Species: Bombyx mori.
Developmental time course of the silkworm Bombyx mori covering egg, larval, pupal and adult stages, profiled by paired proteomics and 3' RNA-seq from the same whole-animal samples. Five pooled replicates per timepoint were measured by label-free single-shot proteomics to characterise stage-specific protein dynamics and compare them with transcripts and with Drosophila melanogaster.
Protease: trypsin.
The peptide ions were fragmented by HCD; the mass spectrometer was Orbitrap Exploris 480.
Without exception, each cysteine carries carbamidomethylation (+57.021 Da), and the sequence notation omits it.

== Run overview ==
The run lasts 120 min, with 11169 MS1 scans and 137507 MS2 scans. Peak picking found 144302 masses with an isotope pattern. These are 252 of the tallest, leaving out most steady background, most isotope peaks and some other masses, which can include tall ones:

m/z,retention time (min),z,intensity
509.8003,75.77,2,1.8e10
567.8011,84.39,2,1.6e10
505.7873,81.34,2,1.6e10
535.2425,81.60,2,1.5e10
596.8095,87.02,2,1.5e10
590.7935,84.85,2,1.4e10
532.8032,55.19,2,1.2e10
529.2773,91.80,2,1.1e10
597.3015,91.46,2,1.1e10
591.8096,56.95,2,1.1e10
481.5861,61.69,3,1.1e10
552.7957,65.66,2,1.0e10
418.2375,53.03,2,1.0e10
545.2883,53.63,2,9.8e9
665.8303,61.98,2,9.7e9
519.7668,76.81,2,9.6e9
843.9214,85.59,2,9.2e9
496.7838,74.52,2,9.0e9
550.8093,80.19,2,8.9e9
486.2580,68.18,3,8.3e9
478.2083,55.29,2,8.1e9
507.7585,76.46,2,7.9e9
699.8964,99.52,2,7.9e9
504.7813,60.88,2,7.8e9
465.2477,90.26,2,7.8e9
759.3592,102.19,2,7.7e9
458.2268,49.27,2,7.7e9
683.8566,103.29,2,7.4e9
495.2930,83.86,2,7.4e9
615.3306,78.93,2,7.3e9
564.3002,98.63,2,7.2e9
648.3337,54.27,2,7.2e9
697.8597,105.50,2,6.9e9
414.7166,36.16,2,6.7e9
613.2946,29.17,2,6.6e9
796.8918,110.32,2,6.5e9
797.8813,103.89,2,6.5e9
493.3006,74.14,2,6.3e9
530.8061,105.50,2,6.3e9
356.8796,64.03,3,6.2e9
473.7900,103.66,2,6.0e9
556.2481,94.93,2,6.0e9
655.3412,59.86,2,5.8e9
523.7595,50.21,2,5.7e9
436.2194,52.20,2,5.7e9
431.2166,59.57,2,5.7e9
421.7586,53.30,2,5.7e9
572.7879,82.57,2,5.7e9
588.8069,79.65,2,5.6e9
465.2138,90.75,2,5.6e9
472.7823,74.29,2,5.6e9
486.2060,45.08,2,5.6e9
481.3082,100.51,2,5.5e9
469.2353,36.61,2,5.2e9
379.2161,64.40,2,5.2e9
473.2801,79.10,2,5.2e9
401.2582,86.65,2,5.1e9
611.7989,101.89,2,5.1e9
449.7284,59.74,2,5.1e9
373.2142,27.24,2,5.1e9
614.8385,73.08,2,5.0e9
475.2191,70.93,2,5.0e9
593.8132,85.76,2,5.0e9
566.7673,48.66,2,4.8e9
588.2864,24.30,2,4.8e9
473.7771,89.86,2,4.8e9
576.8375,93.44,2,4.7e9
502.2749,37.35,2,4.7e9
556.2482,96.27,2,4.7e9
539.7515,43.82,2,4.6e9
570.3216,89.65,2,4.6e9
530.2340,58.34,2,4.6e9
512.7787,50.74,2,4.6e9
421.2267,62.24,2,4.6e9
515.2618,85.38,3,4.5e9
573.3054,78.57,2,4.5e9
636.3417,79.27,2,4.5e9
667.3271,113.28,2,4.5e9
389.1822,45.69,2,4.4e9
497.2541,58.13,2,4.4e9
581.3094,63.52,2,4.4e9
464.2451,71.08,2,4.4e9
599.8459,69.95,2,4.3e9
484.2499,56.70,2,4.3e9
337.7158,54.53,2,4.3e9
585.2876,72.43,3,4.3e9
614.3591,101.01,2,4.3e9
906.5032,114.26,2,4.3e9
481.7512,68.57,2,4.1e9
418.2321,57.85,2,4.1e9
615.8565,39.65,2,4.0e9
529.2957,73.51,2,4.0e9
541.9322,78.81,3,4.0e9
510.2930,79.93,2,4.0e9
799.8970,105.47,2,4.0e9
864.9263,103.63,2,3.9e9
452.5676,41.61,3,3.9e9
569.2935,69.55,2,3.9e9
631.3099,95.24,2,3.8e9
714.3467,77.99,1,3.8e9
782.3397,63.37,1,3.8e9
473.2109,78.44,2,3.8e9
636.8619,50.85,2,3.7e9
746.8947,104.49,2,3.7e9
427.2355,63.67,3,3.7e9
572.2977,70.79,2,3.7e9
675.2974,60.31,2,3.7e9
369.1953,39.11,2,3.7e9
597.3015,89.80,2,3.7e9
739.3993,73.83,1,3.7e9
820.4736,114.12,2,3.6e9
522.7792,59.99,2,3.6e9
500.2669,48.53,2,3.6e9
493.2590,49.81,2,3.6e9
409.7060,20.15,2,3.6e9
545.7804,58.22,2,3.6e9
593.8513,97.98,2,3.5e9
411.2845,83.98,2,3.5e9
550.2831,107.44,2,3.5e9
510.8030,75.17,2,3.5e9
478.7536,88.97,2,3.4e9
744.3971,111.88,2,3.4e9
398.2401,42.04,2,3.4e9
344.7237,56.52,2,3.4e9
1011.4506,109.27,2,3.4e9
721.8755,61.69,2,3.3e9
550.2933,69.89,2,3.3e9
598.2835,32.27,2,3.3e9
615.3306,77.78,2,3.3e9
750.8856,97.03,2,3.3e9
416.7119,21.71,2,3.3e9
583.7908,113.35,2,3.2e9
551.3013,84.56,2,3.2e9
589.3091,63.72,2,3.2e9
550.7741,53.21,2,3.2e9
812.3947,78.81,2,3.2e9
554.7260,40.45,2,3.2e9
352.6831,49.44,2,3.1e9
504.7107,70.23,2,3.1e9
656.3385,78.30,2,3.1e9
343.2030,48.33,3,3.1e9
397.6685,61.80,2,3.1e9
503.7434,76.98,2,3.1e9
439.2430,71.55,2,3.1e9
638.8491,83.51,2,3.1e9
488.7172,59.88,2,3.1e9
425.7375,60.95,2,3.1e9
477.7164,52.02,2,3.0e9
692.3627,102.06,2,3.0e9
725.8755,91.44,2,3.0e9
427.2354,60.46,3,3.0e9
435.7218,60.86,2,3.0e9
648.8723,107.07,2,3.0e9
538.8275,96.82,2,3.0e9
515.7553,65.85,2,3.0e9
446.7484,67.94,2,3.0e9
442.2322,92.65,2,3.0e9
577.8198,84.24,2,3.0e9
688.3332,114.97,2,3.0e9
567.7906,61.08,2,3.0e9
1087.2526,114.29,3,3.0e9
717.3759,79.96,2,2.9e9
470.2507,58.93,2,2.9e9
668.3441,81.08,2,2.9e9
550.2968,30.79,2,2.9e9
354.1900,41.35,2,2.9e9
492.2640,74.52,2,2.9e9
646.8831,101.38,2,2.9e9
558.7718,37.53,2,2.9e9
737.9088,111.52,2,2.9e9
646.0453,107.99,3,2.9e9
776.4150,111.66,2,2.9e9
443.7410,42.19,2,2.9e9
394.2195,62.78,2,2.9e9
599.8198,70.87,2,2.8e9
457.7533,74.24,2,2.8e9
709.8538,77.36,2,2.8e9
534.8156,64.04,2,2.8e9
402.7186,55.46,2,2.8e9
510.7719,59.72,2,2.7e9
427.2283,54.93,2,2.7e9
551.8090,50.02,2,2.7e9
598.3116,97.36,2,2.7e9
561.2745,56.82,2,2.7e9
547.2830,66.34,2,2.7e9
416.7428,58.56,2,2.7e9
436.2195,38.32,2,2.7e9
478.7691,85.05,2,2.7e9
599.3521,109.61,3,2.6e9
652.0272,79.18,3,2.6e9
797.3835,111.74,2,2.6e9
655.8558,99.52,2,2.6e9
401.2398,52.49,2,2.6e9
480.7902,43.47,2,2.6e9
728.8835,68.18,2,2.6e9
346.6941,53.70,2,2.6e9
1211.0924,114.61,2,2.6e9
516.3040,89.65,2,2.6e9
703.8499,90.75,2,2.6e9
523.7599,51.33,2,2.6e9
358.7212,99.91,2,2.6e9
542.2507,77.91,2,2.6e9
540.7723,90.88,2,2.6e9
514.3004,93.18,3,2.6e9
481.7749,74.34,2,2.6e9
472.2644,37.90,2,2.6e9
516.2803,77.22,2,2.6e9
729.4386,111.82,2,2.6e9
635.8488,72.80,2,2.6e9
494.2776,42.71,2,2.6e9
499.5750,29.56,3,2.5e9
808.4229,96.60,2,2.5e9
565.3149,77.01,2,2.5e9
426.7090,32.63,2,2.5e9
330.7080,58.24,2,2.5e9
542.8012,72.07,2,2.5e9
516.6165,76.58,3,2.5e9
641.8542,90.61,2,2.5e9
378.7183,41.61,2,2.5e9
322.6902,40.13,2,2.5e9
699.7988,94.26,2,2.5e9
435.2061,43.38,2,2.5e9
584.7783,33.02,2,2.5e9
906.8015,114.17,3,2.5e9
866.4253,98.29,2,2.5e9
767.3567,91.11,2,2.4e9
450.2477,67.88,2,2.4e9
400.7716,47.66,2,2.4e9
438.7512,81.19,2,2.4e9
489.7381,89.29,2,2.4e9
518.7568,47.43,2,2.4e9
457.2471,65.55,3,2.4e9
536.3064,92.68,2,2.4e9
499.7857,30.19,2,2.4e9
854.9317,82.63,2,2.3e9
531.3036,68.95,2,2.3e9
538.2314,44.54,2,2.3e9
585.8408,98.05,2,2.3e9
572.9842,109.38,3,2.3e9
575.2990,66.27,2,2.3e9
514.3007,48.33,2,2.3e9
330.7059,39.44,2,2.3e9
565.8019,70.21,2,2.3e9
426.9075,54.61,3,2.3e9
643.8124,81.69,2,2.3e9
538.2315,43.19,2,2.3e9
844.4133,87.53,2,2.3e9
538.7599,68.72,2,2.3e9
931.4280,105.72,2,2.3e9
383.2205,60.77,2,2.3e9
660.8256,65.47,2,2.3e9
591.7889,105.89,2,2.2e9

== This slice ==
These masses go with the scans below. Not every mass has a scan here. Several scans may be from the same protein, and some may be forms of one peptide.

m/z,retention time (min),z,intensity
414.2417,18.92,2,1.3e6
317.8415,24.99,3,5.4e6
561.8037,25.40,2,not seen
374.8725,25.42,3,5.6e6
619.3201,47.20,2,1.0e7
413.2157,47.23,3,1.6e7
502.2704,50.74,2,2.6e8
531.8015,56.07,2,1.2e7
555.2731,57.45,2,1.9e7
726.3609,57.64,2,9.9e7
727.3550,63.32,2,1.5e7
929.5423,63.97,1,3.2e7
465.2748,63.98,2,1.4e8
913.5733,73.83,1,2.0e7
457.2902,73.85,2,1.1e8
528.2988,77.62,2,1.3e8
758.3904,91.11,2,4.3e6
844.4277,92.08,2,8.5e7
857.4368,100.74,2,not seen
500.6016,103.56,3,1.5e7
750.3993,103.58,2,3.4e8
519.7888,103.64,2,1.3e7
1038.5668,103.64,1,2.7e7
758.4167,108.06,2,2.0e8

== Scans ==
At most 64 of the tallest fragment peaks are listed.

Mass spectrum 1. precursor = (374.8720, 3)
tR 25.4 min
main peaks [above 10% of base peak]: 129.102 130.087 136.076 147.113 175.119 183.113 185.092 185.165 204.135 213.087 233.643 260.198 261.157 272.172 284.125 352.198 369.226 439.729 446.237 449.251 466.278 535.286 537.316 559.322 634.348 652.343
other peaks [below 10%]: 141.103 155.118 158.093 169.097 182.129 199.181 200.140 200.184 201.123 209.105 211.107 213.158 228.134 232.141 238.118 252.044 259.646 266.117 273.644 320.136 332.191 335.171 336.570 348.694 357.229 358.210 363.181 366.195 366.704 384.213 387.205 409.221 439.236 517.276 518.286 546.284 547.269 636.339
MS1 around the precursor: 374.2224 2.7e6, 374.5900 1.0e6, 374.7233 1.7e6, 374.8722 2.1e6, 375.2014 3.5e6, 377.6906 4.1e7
Suggested sequence: QVQAHLNAGGK
ID confidence: firm
Next best: none close
From: C2HC/C3H-type domain-containing protein (A0A8R2DJP8)
Matched peaks:
129.102 → y1-H2O
130.087 → y1-NH3
147.113 → y1
200.140 → a2
204.135 → y2
211.107 → b2-NH3
228.134 → b2
261.157 → y3
273.644 → b5-H2O++
332.191 → y4
348.694 → y7++
384.213 → y8++
387.205 → b7-H2O++
409.221 → b4-H2O
439.729 → y9-NH3++
446.237 → y5
546.284 → b5-H2O
547.269 → b5-NH3
559.322 → y6

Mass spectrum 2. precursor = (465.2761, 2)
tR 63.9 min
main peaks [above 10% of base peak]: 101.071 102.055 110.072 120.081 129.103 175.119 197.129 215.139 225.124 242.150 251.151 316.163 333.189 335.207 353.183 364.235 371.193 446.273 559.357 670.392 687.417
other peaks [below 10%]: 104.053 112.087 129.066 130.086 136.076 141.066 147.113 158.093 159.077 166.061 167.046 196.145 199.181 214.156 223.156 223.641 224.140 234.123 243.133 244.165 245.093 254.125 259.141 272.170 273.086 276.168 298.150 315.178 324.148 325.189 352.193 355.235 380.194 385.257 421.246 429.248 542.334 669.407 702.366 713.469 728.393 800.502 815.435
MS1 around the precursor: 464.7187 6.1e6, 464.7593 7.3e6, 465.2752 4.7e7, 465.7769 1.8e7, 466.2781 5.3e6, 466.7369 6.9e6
Suggested sequence: ELQLIGTR
ID confidence: firm
Next best: none close
From: Sucrose-6-phosphate hydrolase (BmSuc1, B2DD57)
Matched peaks:
101.071 → imm(Q)
102.055 → a1
112.087 → imm(R-NH3)
141.066 → internal-GT-H2O
158.093 → y1-NH3
159.077 → internal-GT
175.119 → y1
214.156 → internal-LQ-CO
215.139 → a2
223.641 → y4++
225.124 → b2-H2O
242.150 → internal-LQ
243.133 → b2
259.141 → y2-NH3
276.168 → y2
315.178 → y3-H2O
316.163 → y3-NH3
333.189 → y3
335.207 → y6-H2O++
353.183 → b3-H2O
355.235 → internal-LQL
371.193 → b3
429.248 → y4-NH3
446.273 → y4
542.334 → y5-NH3
559.357 → y5
669.407 → y6-H2O
670.392 → y6-NH3
687.417 → y6
800.502 → y7

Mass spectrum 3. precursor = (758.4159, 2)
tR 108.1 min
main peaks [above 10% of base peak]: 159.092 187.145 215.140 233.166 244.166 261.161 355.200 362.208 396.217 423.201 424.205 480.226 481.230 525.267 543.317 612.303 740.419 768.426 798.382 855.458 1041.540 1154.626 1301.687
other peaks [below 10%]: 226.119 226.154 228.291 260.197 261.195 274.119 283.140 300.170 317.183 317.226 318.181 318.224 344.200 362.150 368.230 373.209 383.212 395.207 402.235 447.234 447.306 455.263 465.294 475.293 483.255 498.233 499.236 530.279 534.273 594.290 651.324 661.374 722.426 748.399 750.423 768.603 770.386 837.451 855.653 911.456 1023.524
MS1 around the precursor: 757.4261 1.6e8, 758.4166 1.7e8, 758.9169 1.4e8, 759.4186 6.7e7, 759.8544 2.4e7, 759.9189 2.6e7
Suggested sequence: TIFLWSPQGLEPK
ID confidence: firm
Next best: none close
From: Sucrose-6-phosphate hydrolase (BmSuc1, B2DD57)
Matched peaks:
159.092 → imm(W)
187.145 → a2
215.140 → b2
226.119 → internal-PQ
226.154 → y2-H2O
233.166 → internal-IF-CO
244.166 → y2
261.161 → internal-IF
274.119 → internal-WS
283.140 → internal-PQG
300.170 → internal-LW
344.200 → b3-H2O
355.200 → y3-H2O
362.208 → b3
373.209 → y3
475.293 → b4
525.267 → internal-PQGLE
534.273 → internal-FLWS
543.317 → y5
661.374 → b5
748.399 → b6
750.423 → y7-H2O
768.426 → y7
837.451 → y8-H2O
855.458 → y8
1023.524 → y9-H2O
1041.540 → y9
1154.626 → y10
1301.687 → y11

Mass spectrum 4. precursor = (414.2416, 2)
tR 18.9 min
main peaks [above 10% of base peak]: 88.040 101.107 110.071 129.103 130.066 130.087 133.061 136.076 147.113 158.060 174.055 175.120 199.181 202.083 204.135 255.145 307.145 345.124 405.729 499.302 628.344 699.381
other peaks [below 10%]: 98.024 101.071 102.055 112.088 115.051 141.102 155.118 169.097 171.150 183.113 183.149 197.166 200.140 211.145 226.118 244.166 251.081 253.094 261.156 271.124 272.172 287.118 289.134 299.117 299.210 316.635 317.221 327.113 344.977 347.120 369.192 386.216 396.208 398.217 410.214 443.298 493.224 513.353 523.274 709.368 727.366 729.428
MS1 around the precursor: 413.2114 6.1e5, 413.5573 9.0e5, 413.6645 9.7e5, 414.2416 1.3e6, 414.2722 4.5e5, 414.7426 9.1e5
Suggested sequence: KAEINPR
ID confidence: firm
Next best: none close
From: Sucrose-6-phosphate hydrolase (BmSuc1, B2DD57)
Matched peaks:
101.107 → a1
102.055 → imm(E)
112.088 → imm(R-NH3)
175.120 → y1
183.113 → b2-NH3
200.140 → b2
255.145 → y2-NH3
272.172 → y2
369.192 → y3-NH3
386.216 → y3
405.729 → parent-NH3++
499.302 → y4
628.344 → y5
699.381 → y6

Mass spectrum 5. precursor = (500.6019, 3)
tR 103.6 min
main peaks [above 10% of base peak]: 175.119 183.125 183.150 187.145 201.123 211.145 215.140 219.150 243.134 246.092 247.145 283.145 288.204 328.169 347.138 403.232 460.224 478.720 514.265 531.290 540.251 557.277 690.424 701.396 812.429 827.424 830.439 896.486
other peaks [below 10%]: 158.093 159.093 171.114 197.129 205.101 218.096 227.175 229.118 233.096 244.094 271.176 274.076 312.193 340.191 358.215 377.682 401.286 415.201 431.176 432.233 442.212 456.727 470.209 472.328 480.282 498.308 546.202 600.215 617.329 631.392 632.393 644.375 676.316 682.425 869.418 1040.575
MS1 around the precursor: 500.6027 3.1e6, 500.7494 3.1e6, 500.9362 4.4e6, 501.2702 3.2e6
Suggested sequence: ITMNPLEGIQDLR
ID confidence: firm
Next best: none close
From: Sucrose-6-phosphate hydrolase (BmSuc1, B2DD57)
Matched peaks:
158.093 → y1-NH3
171.114 → internal-GI
175.119 → y1
183.150 → internal-PL-CO
187.145 → a2
197.129 → b2-H2O
201.123 → internal-DL-CO
205.101 → internal-TM-CO
211.145 → internal-PL
215.140 → b2
218.096 → internal-MN-CO
229.118 → internal-DL
233.096 → internal-TM
243.134 → internal-LE
244.094 → internal-QD
246.092 → internal-MN
271.176 → y2-NH3
288.204 → y2
328.169 → b3-H2O
347.138 → internal-TMN
403.232 → y3
442.212 → b4-H2O
460.224 → b4
514.265 → y4-NH3
531.290 → y4
540.251 → b5-NH3
557.277 → b5
644.375 → y5
701.396 → y6
812.429 → y7-H2O
830.439 → y7
1040.575 → y9

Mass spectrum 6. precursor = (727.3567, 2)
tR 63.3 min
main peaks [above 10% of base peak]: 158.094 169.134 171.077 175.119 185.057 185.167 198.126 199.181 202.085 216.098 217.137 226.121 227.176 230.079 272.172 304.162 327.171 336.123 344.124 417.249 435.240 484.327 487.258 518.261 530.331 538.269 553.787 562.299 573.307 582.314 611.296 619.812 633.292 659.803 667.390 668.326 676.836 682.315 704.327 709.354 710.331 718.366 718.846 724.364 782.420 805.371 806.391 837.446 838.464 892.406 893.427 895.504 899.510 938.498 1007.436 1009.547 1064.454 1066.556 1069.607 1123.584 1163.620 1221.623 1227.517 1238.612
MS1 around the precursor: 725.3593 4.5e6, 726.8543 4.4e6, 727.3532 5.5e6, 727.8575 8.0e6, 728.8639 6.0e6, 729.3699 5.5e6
Suggested sequence: N[Deamidated]SSPQTLSVEAYR via the M+1 peak
ID confidence: good
Next best: NSSPQTLSVEAYR via the M+2 peak (speculative)
The 1 Da shift has two readings: isotope or deamidation.
From: Sucrose-6-phosphate hydrolase (BmSuc1, B2DD57)
Matched peaks (first sequence):
158.094 → y1-NH3
175.119 → y1
185.057 → b2-H2O
538.269 → y4
573.307 → y10-H2O++
582.314 → y10++
724.364 → y6
837.446 → y7
938.498 → y8
1066.556 → y9
1163.620 → y10

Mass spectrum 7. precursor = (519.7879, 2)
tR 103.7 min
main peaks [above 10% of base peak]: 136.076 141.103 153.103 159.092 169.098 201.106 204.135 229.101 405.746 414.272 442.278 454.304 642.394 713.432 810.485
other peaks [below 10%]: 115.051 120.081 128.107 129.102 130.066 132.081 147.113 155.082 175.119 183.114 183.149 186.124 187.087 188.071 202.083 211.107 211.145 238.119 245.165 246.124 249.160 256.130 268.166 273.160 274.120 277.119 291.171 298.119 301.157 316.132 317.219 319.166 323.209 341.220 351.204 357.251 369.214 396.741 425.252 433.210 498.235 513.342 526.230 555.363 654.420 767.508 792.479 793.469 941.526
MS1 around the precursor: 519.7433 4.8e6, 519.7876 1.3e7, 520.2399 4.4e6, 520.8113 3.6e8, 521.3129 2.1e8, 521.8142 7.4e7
Suggested sequence: [Gln->pyro-Glu]-QVEWVPIGK
ID confidence: good
Next best: none close
From: Sucrose-6-phosphate hydrolase (BmSuc1, B2DD57)
Matched peaks:
129.102 → y1-H2O
147.113 → y1
159.092 → imm(W)
183.114 → a2
186.124 → y2-H2O
204.135 → y2
211.107 → b2
317.219 → y3
414.272 → y4
498.235 → a4
513.342 → y5
526.230 → b4

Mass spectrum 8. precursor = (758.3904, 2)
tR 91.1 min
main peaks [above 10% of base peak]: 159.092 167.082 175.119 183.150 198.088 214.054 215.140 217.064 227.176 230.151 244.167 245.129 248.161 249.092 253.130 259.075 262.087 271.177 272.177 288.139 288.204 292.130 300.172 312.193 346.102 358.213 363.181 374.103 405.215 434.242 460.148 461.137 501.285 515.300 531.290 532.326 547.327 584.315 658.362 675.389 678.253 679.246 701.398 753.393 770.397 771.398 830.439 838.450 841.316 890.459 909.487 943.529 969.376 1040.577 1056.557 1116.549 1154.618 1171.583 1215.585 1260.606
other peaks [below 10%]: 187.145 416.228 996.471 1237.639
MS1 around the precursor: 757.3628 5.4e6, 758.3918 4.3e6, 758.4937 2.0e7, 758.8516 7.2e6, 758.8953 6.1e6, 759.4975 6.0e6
Relative to scan 5, this peptide measures about 15.98 Da heavier. Recurring here: scan 5's b2, y1, y2, y4, y6, y7 and y9.
Suggested sequence: ITM[Oxidation]NPLEGIQDLR
ID confidence: good
Next best: none close
From: Sucrose-6-phosphate hydrolase (BmSuc1, B2DD57)
Matched peaks:
175.119 → y1
187.145 → a2
215.140 → b2
271.177 → y2-NH3
288.204 → y2
531.290 → y4
701.398 → y6
830.439 → y7
943.529 → y8
1040.577 → y9
1154.618 → y10

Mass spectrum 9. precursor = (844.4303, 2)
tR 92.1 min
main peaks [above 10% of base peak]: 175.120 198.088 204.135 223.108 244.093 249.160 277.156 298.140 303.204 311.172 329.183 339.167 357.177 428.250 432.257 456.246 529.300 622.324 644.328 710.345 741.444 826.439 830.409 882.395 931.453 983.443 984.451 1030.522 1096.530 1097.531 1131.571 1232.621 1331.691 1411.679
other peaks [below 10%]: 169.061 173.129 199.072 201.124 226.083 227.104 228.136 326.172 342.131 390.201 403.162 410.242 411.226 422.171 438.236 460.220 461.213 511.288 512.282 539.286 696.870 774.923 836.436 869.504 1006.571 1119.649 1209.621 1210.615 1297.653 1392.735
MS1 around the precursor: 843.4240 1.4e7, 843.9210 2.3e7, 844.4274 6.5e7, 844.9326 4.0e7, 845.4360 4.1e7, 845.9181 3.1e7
Suggested sequence: EGGLVTTVTWDPEVGK
ID confidence: firm
Next best: none close
From: Sucrose-6-phosphate hydrolase (BmSuc1, B2DD57)
Matched peaks:
169.061 → b2-H2O
173.129 → internal-VT-CO
201.124 → internal-VT
204.135 → y2
226.083 → b3-H2O
227.104 → internal-PE
228.136 → internal-GGL
244.093 → b3
303.204 → y3
326.172 → internal-PEV
329.183 → a4
339.167 → b4-H2O
342.131 → internal-DPE
357.177 → b4
403.162 → internal-TWD
428.250 → a5
438.236 → b5-H2O
456.246 → b5
511.288 → y5-H2O
529.300 → y5
539.286 → b6-H2O
644.328 → y6
830.409 → y7
931.453 → y8
1030.522 → y9
1131.571 → y10
1232.621 → y11
1331.691 → y12
Another precursor seems to contribute: LYNSILTGDYDSAVR [z=2] - y1 175.120, b2 277.156, y4 432.257, y6 710.345, y8 882.395, y9 983.443, y10 1096.530, y11 1209.621

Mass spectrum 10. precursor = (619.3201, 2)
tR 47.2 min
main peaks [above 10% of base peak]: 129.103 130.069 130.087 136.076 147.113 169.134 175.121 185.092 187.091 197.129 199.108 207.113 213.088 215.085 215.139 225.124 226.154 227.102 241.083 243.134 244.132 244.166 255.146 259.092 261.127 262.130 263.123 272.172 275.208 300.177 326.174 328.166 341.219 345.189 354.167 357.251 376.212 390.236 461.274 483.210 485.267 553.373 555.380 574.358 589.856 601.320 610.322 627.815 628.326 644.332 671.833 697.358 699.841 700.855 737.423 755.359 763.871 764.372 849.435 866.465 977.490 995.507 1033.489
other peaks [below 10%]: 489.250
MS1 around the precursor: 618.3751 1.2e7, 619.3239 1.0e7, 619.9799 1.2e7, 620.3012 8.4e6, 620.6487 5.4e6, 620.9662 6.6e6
Suggested sequence: ELEEYIADKK
ID confidence: firm
Next best: none close
From: Sucrose-6-phosphate hydrolase (BmSuc1, B2DD57)
Matched peaks:
129.103 → y1-H2O
130.087 → y1-NH3
136.076 → imm(Y)
147.113 → y1
215.139 → a2
225.124 → b2-H2O
243.134 → b2
275.208 → y2
354.167 → b3-H2O
390.236 → y3
461.274 → y4
483.210 → b4-H2O
489.250 → y8-H2O++
574.358 → y5
737.423 → y6
849.435 → y7-NH3
866.465 → y7
977.490 → y8-H2O
995.507 → y8

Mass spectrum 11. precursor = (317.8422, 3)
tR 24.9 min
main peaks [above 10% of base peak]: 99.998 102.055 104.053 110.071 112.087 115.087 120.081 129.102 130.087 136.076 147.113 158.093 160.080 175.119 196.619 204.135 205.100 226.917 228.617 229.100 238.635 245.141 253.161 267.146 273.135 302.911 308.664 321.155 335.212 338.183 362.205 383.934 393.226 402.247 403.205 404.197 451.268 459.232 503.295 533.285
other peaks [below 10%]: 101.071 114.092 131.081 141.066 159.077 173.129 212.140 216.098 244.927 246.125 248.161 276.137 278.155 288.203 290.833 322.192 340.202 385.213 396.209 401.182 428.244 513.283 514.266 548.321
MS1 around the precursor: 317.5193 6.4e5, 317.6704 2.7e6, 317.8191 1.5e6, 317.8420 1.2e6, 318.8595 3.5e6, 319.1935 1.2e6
Suggested sequence: GFAQKLCK
ID confidence: tentative
Next best: M[Oxidation]KQPLYR (speculative)
Different peptides fit this precursor.
From: 115 kDa protein in type-1 retrotransposable element R1DM (A0A8R2M166), if the peptide is right
Matched peaks (first sequence):
101.071 → imm(Q)
120.081 → imm(F)
129.102 → y1-H2O
130.087 → y1-NH3
147.113 → y1
205.100 → b2
276.137 → b3
403.205 → b7++
404.197 → b4
548.321 → y4

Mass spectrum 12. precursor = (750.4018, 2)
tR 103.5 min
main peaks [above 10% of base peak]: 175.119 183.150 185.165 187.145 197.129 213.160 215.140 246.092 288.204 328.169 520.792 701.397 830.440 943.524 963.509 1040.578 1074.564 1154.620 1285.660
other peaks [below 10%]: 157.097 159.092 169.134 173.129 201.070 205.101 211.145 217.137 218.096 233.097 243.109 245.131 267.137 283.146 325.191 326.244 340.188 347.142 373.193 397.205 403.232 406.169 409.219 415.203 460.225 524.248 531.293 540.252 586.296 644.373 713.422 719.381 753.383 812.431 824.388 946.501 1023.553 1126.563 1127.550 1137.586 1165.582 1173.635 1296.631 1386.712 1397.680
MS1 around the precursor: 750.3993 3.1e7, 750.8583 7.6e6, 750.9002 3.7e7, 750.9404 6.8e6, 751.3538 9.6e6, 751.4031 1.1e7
The same neutral mass as scan 5, at another charge and at about the same time. Shared peaks include that scan's y1, y2, y3, y4, y5, y6, y7 and y9.
Suggested sequence: ITMNPLEGIQDLR
ID confidence: firm
Next best: none close
From: Sucrose-6-phosphate hydrolase (BmSuc1, B2DD57)
Matched peaks:
175.119 → y1
183.150 → internal-PL-CO
187.145 → a2
197.129 → b2-H2O
205.101 → internal-TM-CO
211.145 → internal-PL
215.140 → b2
218.096 → internal-MN-CO
233.097 → internal-TM
246.092 → internal-MN
288.204 → y2
325.191 → internal-NPL
328.169 → b3-H2O
340.188 → internal-PLE
347.142 → internal-TMN
403.232 → y3
460.225 → b4
520.792 → y9++
531.293 → y4
540.252 → b5-NH3
644.373 → y5
701.397 → y6
812.431 → y7-H2O
830.440 → y7
943.524 → y8
1023.553 → y9-NH3
1040.578 → y9
1137.586 → y10-NH3
1154.620 → y10
1285.660 → y11
1386.712 → y12

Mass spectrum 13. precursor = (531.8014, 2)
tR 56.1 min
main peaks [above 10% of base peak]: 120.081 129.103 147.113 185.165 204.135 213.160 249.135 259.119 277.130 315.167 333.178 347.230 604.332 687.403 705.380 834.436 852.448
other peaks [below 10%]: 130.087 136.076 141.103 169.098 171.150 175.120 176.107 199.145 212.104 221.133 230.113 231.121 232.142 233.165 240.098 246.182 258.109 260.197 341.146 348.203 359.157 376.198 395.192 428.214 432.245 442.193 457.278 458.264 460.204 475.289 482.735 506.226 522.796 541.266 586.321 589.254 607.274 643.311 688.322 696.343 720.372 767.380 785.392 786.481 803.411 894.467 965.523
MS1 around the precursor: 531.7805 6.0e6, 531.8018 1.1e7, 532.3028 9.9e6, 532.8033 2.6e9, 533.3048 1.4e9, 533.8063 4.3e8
Suggested sequence: none found

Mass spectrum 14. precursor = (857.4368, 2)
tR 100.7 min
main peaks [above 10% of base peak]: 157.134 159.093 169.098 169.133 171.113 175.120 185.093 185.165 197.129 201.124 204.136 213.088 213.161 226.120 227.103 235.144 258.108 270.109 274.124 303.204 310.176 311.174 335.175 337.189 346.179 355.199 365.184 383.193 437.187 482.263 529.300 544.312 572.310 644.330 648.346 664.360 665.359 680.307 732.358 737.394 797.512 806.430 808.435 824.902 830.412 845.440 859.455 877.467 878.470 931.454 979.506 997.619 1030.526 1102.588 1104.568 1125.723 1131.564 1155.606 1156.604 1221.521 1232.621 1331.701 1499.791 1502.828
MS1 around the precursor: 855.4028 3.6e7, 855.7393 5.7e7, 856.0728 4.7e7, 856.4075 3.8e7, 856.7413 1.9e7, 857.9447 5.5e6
Against scan 9, this peptide measures about 26.01 Da heavier. Recurring here: that scan's y5, y6, y7, y8, y9, y10, y11 and y12. Shifted by that mass: scan 9's b3 to 270.109, b4 to 383.193, b5 to 482.263.
Suggested sequence: [Delta:H(2)C(2)]-EGGLVTTVTWDPEVGK
ID confidence: good
Next best: none close
From: Sucrose-6-phosphate hydrolase (BmSuc1, B2DD57)
Matched peaks:
159.093 → imm(W)
171.113 → internal-GL
185.093 → a2
185.165 → internal-LV-CO
201.124 → internal-VT
204.136 → y2
213.088 → b2
213.161 → internal-LV
227.103 → internal-PE
270.109 → b3
303.204 → y3
355.199 → a4
365.184 → b4-H2O
383.193 → b4
482.263 → b5
529.300 → y5
644.330 → y6
830.412 → y7
931.454 → y8
1030.526 → y9
1131.564 → y10
1232.621 → y11
1331.701 → y12

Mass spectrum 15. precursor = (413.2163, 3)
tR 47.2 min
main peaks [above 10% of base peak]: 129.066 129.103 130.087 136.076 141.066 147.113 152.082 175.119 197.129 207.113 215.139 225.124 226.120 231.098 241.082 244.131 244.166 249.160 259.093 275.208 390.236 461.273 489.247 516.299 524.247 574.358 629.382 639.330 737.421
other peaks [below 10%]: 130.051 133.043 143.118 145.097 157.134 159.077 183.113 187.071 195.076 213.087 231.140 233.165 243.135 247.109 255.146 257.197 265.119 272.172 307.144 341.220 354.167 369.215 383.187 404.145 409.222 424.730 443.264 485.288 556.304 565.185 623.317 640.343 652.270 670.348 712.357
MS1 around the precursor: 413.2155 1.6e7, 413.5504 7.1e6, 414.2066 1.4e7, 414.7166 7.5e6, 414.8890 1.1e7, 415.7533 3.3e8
Same neutral mass as scan 10, in a different charge state and at about the same time. Shared peaks include scan 10's b2, y1, y2, y3, y4, y5 and y6.
Suggested sequence: ELEEYIADKK
ID confidence: firm
Next best: none close
From: Sucrose-6-phosphate hydrolase (BmSuc1, B2DD57)
Matched peaks:
129.103 → y1-H2O
130.087 → y1-NH3
136.076 → imm(Y)
147.113 → y1
215.139 → a2
225.124 → b2-H2O
231.140 → y4++
243.135 → b2
257.197 → y2-H2O
275.208 → y2
354.167 → b3-H2O
369.215 → y6++
390.236 → y3
424.730 → y7-H2O++
443.264 → y4-H2O
461.273 → y4
489.247 → y8-H2O++
574.358 → y5
737.421 → y6

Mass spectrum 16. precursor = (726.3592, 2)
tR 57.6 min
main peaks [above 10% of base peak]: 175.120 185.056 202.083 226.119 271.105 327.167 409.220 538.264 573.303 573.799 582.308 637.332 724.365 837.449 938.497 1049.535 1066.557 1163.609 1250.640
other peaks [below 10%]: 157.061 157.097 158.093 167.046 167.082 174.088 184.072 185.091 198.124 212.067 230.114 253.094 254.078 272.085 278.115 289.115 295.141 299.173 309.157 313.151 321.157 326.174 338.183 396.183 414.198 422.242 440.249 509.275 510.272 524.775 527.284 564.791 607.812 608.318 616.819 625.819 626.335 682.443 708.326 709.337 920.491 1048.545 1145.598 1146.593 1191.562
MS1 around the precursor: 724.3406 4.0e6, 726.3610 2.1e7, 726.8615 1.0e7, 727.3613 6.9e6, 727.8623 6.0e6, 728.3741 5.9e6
Suggested sequence: NSSPQTLSVEAYR
ID confidence: firm
Next best: none close
From: Sucrose-6-phosphate hydrolase (BmSuc1, B2DD57)
Matched peaks:
157.097 → internal-SP-CO
158.093 → y1-NH3
167.082 → internal-SP-H2O
174.088 → a2
175.120 → y1
184.072 → b2-H2O
185.056 → b2-NH3
185.091 → internal-SP
198.124 → internal-PQ-CO
202.083 → b2
226.119 → internal-PQ
230.114 → internal-QT
271.105 → b3-H2O
272.085 → b3-NH3
289.115 → b3
295.141 → internal-SPQ-H2O
309.157 → internal-PQT-H2O
313.151 → internal-SPQ
321.157 → y2-NH3
327.167 → internal-PQT
338.183 → y2
409.220 → y3
414.198 → internal-SPQT
440.249 → internal-PQTL
524.775 → y9-H2O++
527.284 → internal-PQTLS
538.264 → y4
573.303 → y10-H2O++
573.799 → y10-NH3++
582.308 → y10++
616.819 → y11-H2O++
625.819 → y11++
637.332 → y5
724.365 → y6
837.449 → y7
920.491 → y8-H2O
938.497 → y8
1048.545 → y9-H2O
1049.535 → y9-NH3
1066.557 → y9
1145.598 → y10-H2O
1146.593 → y10-NH3
1163.609 → y10
1250.640 → y11

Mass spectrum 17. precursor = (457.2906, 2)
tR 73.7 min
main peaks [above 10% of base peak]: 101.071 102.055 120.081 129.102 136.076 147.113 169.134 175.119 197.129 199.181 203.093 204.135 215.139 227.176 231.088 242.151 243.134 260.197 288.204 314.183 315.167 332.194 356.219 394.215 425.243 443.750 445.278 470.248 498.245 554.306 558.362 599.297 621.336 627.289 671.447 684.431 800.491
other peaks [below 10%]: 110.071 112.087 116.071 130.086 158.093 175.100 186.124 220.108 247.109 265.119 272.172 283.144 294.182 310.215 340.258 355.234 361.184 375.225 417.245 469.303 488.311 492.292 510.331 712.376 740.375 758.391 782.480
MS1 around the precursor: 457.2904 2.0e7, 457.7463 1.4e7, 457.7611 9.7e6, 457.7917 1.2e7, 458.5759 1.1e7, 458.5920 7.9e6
Suggested sequence: IELLIQGK
ID confidence: firm
Next best: none close
From: Sucrose-6-phosphate hydrolase (BmSuc1, B2DD57)
Matched peaks:
101.071 → imm(Q)
102.055 → imm(E)
129.102 → y1-H2O
130.086 → y1-NH3
147.113 → y1
186.124 → y2-H2O
199.181 → internal-LL-CO
204.135 → y2
215.139 → a2
227.176 → internal-LL
242.151 → internal-IQ
243.134 → b2
314.183 → y3-H2O
315.167 → y3-NH3
332.194 → y3
340.258 → internal-LLI
355.234 → internal-LIQ
356.219 → b3
445.278 → y4
469.303 → b4
558.362 → y5
671.447 → y6
782.480 → y7-H2O
800.491 → y7

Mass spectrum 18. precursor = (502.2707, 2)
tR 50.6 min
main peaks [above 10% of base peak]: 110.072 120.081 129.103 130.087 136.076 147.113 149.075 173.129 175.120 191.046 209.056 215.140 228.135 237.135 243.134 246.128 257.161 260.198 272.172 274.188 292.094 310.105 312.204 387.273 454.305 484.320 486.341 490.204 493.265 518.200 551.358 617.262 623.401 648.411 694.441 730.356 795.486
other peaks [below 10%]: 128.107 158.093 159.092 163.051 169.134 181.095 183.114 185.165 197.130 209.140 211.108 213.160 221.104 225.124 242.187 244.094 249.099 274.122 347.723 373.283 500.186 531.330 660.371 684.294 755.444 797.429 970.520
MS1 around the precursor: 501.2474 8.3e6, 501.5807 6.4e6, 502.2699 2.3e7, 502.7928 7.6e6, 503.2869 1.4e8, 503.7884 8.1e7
Suggested sequence: [Acetyl]-SECVVLVR
ID confidence: tentative
Next best: none close
From: N-acetyltransferase domain-containing protein (A0A8R2R976), if the peptide is right
Matched peaks:
158.093 → y1-NH3
175.120 → y1
257.161 → y2-NH3
274.188 → y2
387.273 → y3
486.341 → y4
493.265 → parent-H2O++
500.186 → b4-H2O
617.262 → b5

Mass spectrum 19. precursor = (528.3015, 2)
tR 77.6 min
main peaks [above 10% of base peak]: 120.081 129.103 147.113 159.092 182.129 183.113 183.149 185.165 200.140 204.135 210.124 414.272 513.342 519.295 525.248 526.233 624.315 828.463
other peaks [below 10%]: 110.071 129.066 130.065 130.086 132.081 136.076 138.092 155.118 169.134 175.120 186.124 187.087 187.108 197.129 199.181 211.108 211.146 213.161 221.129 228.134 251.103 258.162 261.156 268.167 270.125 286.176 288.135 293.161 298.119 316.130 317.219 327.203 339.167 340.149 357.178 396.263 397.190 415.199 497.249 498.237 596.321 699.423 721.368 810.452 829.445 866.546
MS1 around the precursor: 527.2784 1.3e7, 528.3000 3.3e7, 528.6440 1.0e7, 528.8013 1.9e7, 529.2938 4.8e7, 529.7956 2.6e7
Against scan 7, the neutral mass is about 17.03 Da heavier. The peaks in common include that scan's y1, y2, y3, y4 and y5. Shifted by that mass: that scan's b2 to 228.134.
Suggested sequence: QVEWVPIGK
ID confidence: good
Next best: none close
From: Sucrose-6-phosphate hydrolase (BmSuc1, B2DD57)
Matched peaks:
129.103 → y1-H2O
130.086 → y1-NH3
147.113 → y1
159.092 → imm(W)
169.134 → internal-VP-CO
183.149 → internal-PI-CO
186.124 → y2-H2O
187.108 → y2-NH3
197.129 → internal-VP
200.140 → a2
204.135 → y2
210.124 → b2-H2O
211.108 → b2-NH3
211.146 → internal-PI
228.134 → b2
268.167 → internal-PIG
288.135 → internal-EW-CO
298.119 → internal-EW-H2O
316.130 → internal-EW
317.219 → y3
339.167 → b3-H2O
340.149 → b3-NH3
357.178 → b3
396.263 → y4-H2O
397.190 → internal-VEW-H2O
414.272 → y4
415.199 → internal-VEW
513.342 → y5
519.295 → parent-H2O++
525.248 → b4-H2O
526.233 → b4-NH3
624.315 → b5-H2O
699.423 → y6
721.368 → b6-H2O
810.452 → y7-H2O
828.463 → y7

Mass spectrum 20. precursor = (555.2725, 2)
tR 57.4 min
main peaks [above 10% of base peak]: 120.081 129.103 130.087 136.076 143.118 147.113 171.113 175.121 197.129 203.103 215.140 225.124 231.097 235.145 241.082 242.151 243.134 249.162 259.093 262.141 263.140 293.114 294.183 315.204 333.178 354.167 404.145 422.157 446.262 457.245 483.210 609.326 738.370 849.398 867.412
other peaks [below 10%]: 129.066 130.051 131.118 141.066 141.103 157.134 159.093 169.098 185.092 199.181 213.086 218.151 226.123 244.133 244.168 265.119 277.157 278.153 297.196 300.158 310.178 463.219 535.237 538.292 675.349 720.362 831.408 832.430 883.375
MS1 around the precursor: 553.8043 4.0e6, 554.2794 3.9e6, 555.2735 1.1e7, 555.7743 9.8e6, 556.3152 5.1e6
Compared with scan 10, the neutral mass is about 128.10 Da lighter. Recurring here: scan 10's b2 and y1. Moved by the same mass: scan 10's y3 to 262.141 (y2 here), y4 to 333.178 (y3 here), y5 to 446.262 (y4 here), y6 to 609.326 (y5 here), y7 to 738.370 (y6 here).
Suggested sequence: ELEEYIADK
ID confidence: firm
Next best: none close
From: Sucrose-6-phosphate hydrolase (BmSuc1, B2DD57)
Matched peaks:
129.103 → y1-H2O
130.087 → y1-NH3
136.076 → imm(Y)
147.113 → y1
215.140 → a2
225.124 → b2-H2O
231.097 → internal-EE-CO
241.082 → internal-EE-H2O
243.134 → b2
249.162 → internal-YI-CO
259.093 → internal-EE
262.141 → y2
265.119 → internal-EY-CO
277.157 → internal-YI
293.114 → internal-EY
300.158 → internal-IAD
333.178 → y3
354.167 → b3-H2O
404.145 → internal-EEY-H2O
422.157 → internal-EEY
446.262 → y4
463.219 → internal-YIAD
483.210 → b4-H2O
535.237 → internal-LEEY
609.326 → y5
720.362 → y6-H2O
738.370 → y6
849.398 → y7-H2O
867.412 → y7

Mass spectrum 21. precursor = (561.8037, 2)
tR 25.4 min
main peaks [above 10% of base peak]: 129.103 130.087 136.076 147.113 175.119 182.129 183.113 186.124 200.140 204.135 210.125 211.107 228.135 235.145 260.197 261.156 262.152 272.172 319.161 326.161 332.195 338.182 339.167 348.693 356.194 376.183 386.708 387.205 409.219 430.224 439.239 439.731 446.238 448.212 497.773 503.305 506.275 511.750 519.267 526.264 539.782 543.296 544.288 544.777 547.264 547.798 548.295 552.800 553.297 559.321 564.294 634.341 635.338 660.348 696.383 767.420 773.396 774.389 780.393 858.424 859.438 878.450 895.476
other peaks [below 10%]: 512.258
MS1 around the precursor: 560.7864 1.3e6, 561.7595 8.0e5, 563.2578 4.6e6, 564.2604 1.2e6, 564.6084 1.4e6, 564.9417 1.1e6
The same neutral mass as scan 1, at another charge and at about the same time. The peaks in common include that scan's b2, y1, y2, y3, y4, y5, y6 and y7++.
Suggested sequence: QVQAHLNAGGK
ID confidence: firm
Next best: none close
From: C2HC/C3H-type domain-containing protein (A0A8R2DJP8)
Matched peaks:
129.103 → y1-H2O
130.087 → y1-NH3
147.113 → y1
186.124 → y2-H2O
200.140 → a2
204.135 → y2
210.125 → b2-H2O
211.107 → b2-NH3
228.135 → b2
261.156 → y3
332.195 → y4
338.182 → b3-H2O
339.167 → b3-NH3
348.693 → y7++
356.194 → b3
387.205 → b7-H2O++
409.219 → b4-H2O
439.731 → y9-NH3++
446.238 → y5
497.773 → y10++
547.264 → b5-NH3
552.800 → parent-H2O++
553.297 → parent-NH3++
559.321 → y6
564.294 → b5
660.348 → b6-NH3
696.383 → y7
767.420 → y8
774.389 → b7-NH3
878.450 → y9-NH3
895.476 → y9

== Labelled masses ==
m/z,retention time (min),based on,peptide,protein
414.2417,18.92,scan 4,KAEINPR,BmSuc1
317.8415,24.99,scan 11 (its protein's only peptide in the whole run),GFAQKLCK (uncertain),"115 kDa protein in type-1 retrotransposable element R1DM (A0A8R2M166), if the peptide is right (rests on one peptide)"
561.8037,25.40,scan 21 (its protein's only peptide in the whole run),QVQAHLNAGGK,C2HC/C3H-type domain-containing protein (A0A8R2DJP8) (rests on one peptide)
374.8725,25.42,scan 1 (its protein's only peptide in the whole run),QVQAHLNAGGK,C2HC/C3H-type domain-containing protein (A0A8R2DJP8) (rests on one peptide)
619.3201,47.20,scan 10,ELEEYIADKK,BmSuc1
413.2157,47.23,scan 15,ELEEYIADKK,BmSuc1
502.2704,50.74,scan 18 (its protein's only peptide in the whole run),[Acetyl]-SECVVLVR (only a guess),"N-acetyltransferase domain-containing protein (A0A8R2R976), if the peptide is right (rests on one peptide)"
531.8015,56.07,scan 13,unknown,-
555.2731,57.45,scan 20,ELEEYIADK,BmSuc1
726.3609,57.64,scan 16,NSSPQTLSVEAYR,BmSuc1
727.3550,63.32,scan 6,N[Deamidated]SSPQTLSVEAYR via the M+1 peak,BmSuc1
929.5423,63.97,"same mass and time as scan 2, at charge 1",ELQLIGTR,BmSuc1
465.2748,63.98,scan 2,ELQLIGTR,BmSuc1
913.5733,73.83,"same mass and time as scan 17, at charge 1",IELLIQGK,BmSuc1
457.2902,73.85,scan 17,IELLIQGK,BmSuc1
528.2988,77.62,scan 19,QVEWVPIGK,BmSuc1
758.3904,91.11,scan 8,ITM[Oxidation]NPLEGIQDLR,BmSuc1
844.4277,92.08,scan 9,EGGLVTTVTWDPEVGK,BmSuc1
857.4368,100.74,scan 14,[Delta:H(2)C(2)]-EGGLVTTVTWDPEVGK,BmSuc1
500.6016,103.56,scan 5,ITMNPLEGIQDLR,BmSuc1
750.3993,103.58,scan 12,ITMNPLEGIQDLR,BmSuc1
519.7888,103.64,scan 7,[Gln->pyro-Glu]-QVEWVPIGK,BmSuc1
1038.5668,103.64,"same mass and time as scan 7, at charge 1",[Gln->pyro-Glu]-QVEWVPIGK,BmSuc1
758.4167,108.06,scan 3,TIFLWSPQGLEPK,BmSuc1

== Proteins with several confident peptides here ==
- Scans 2, 3, 4, 5, 6, 7, 8, 9, 10, 12, 14, 15, 16, 17, 19 and 20: 10 peptides of Sucrose-6-phosphate hydrolase (BmSuc1, B2DD57). These scans cover residues 32-47, 245-257, 337-357, 390-413, 424-432 and 469-481 of its 488 residues.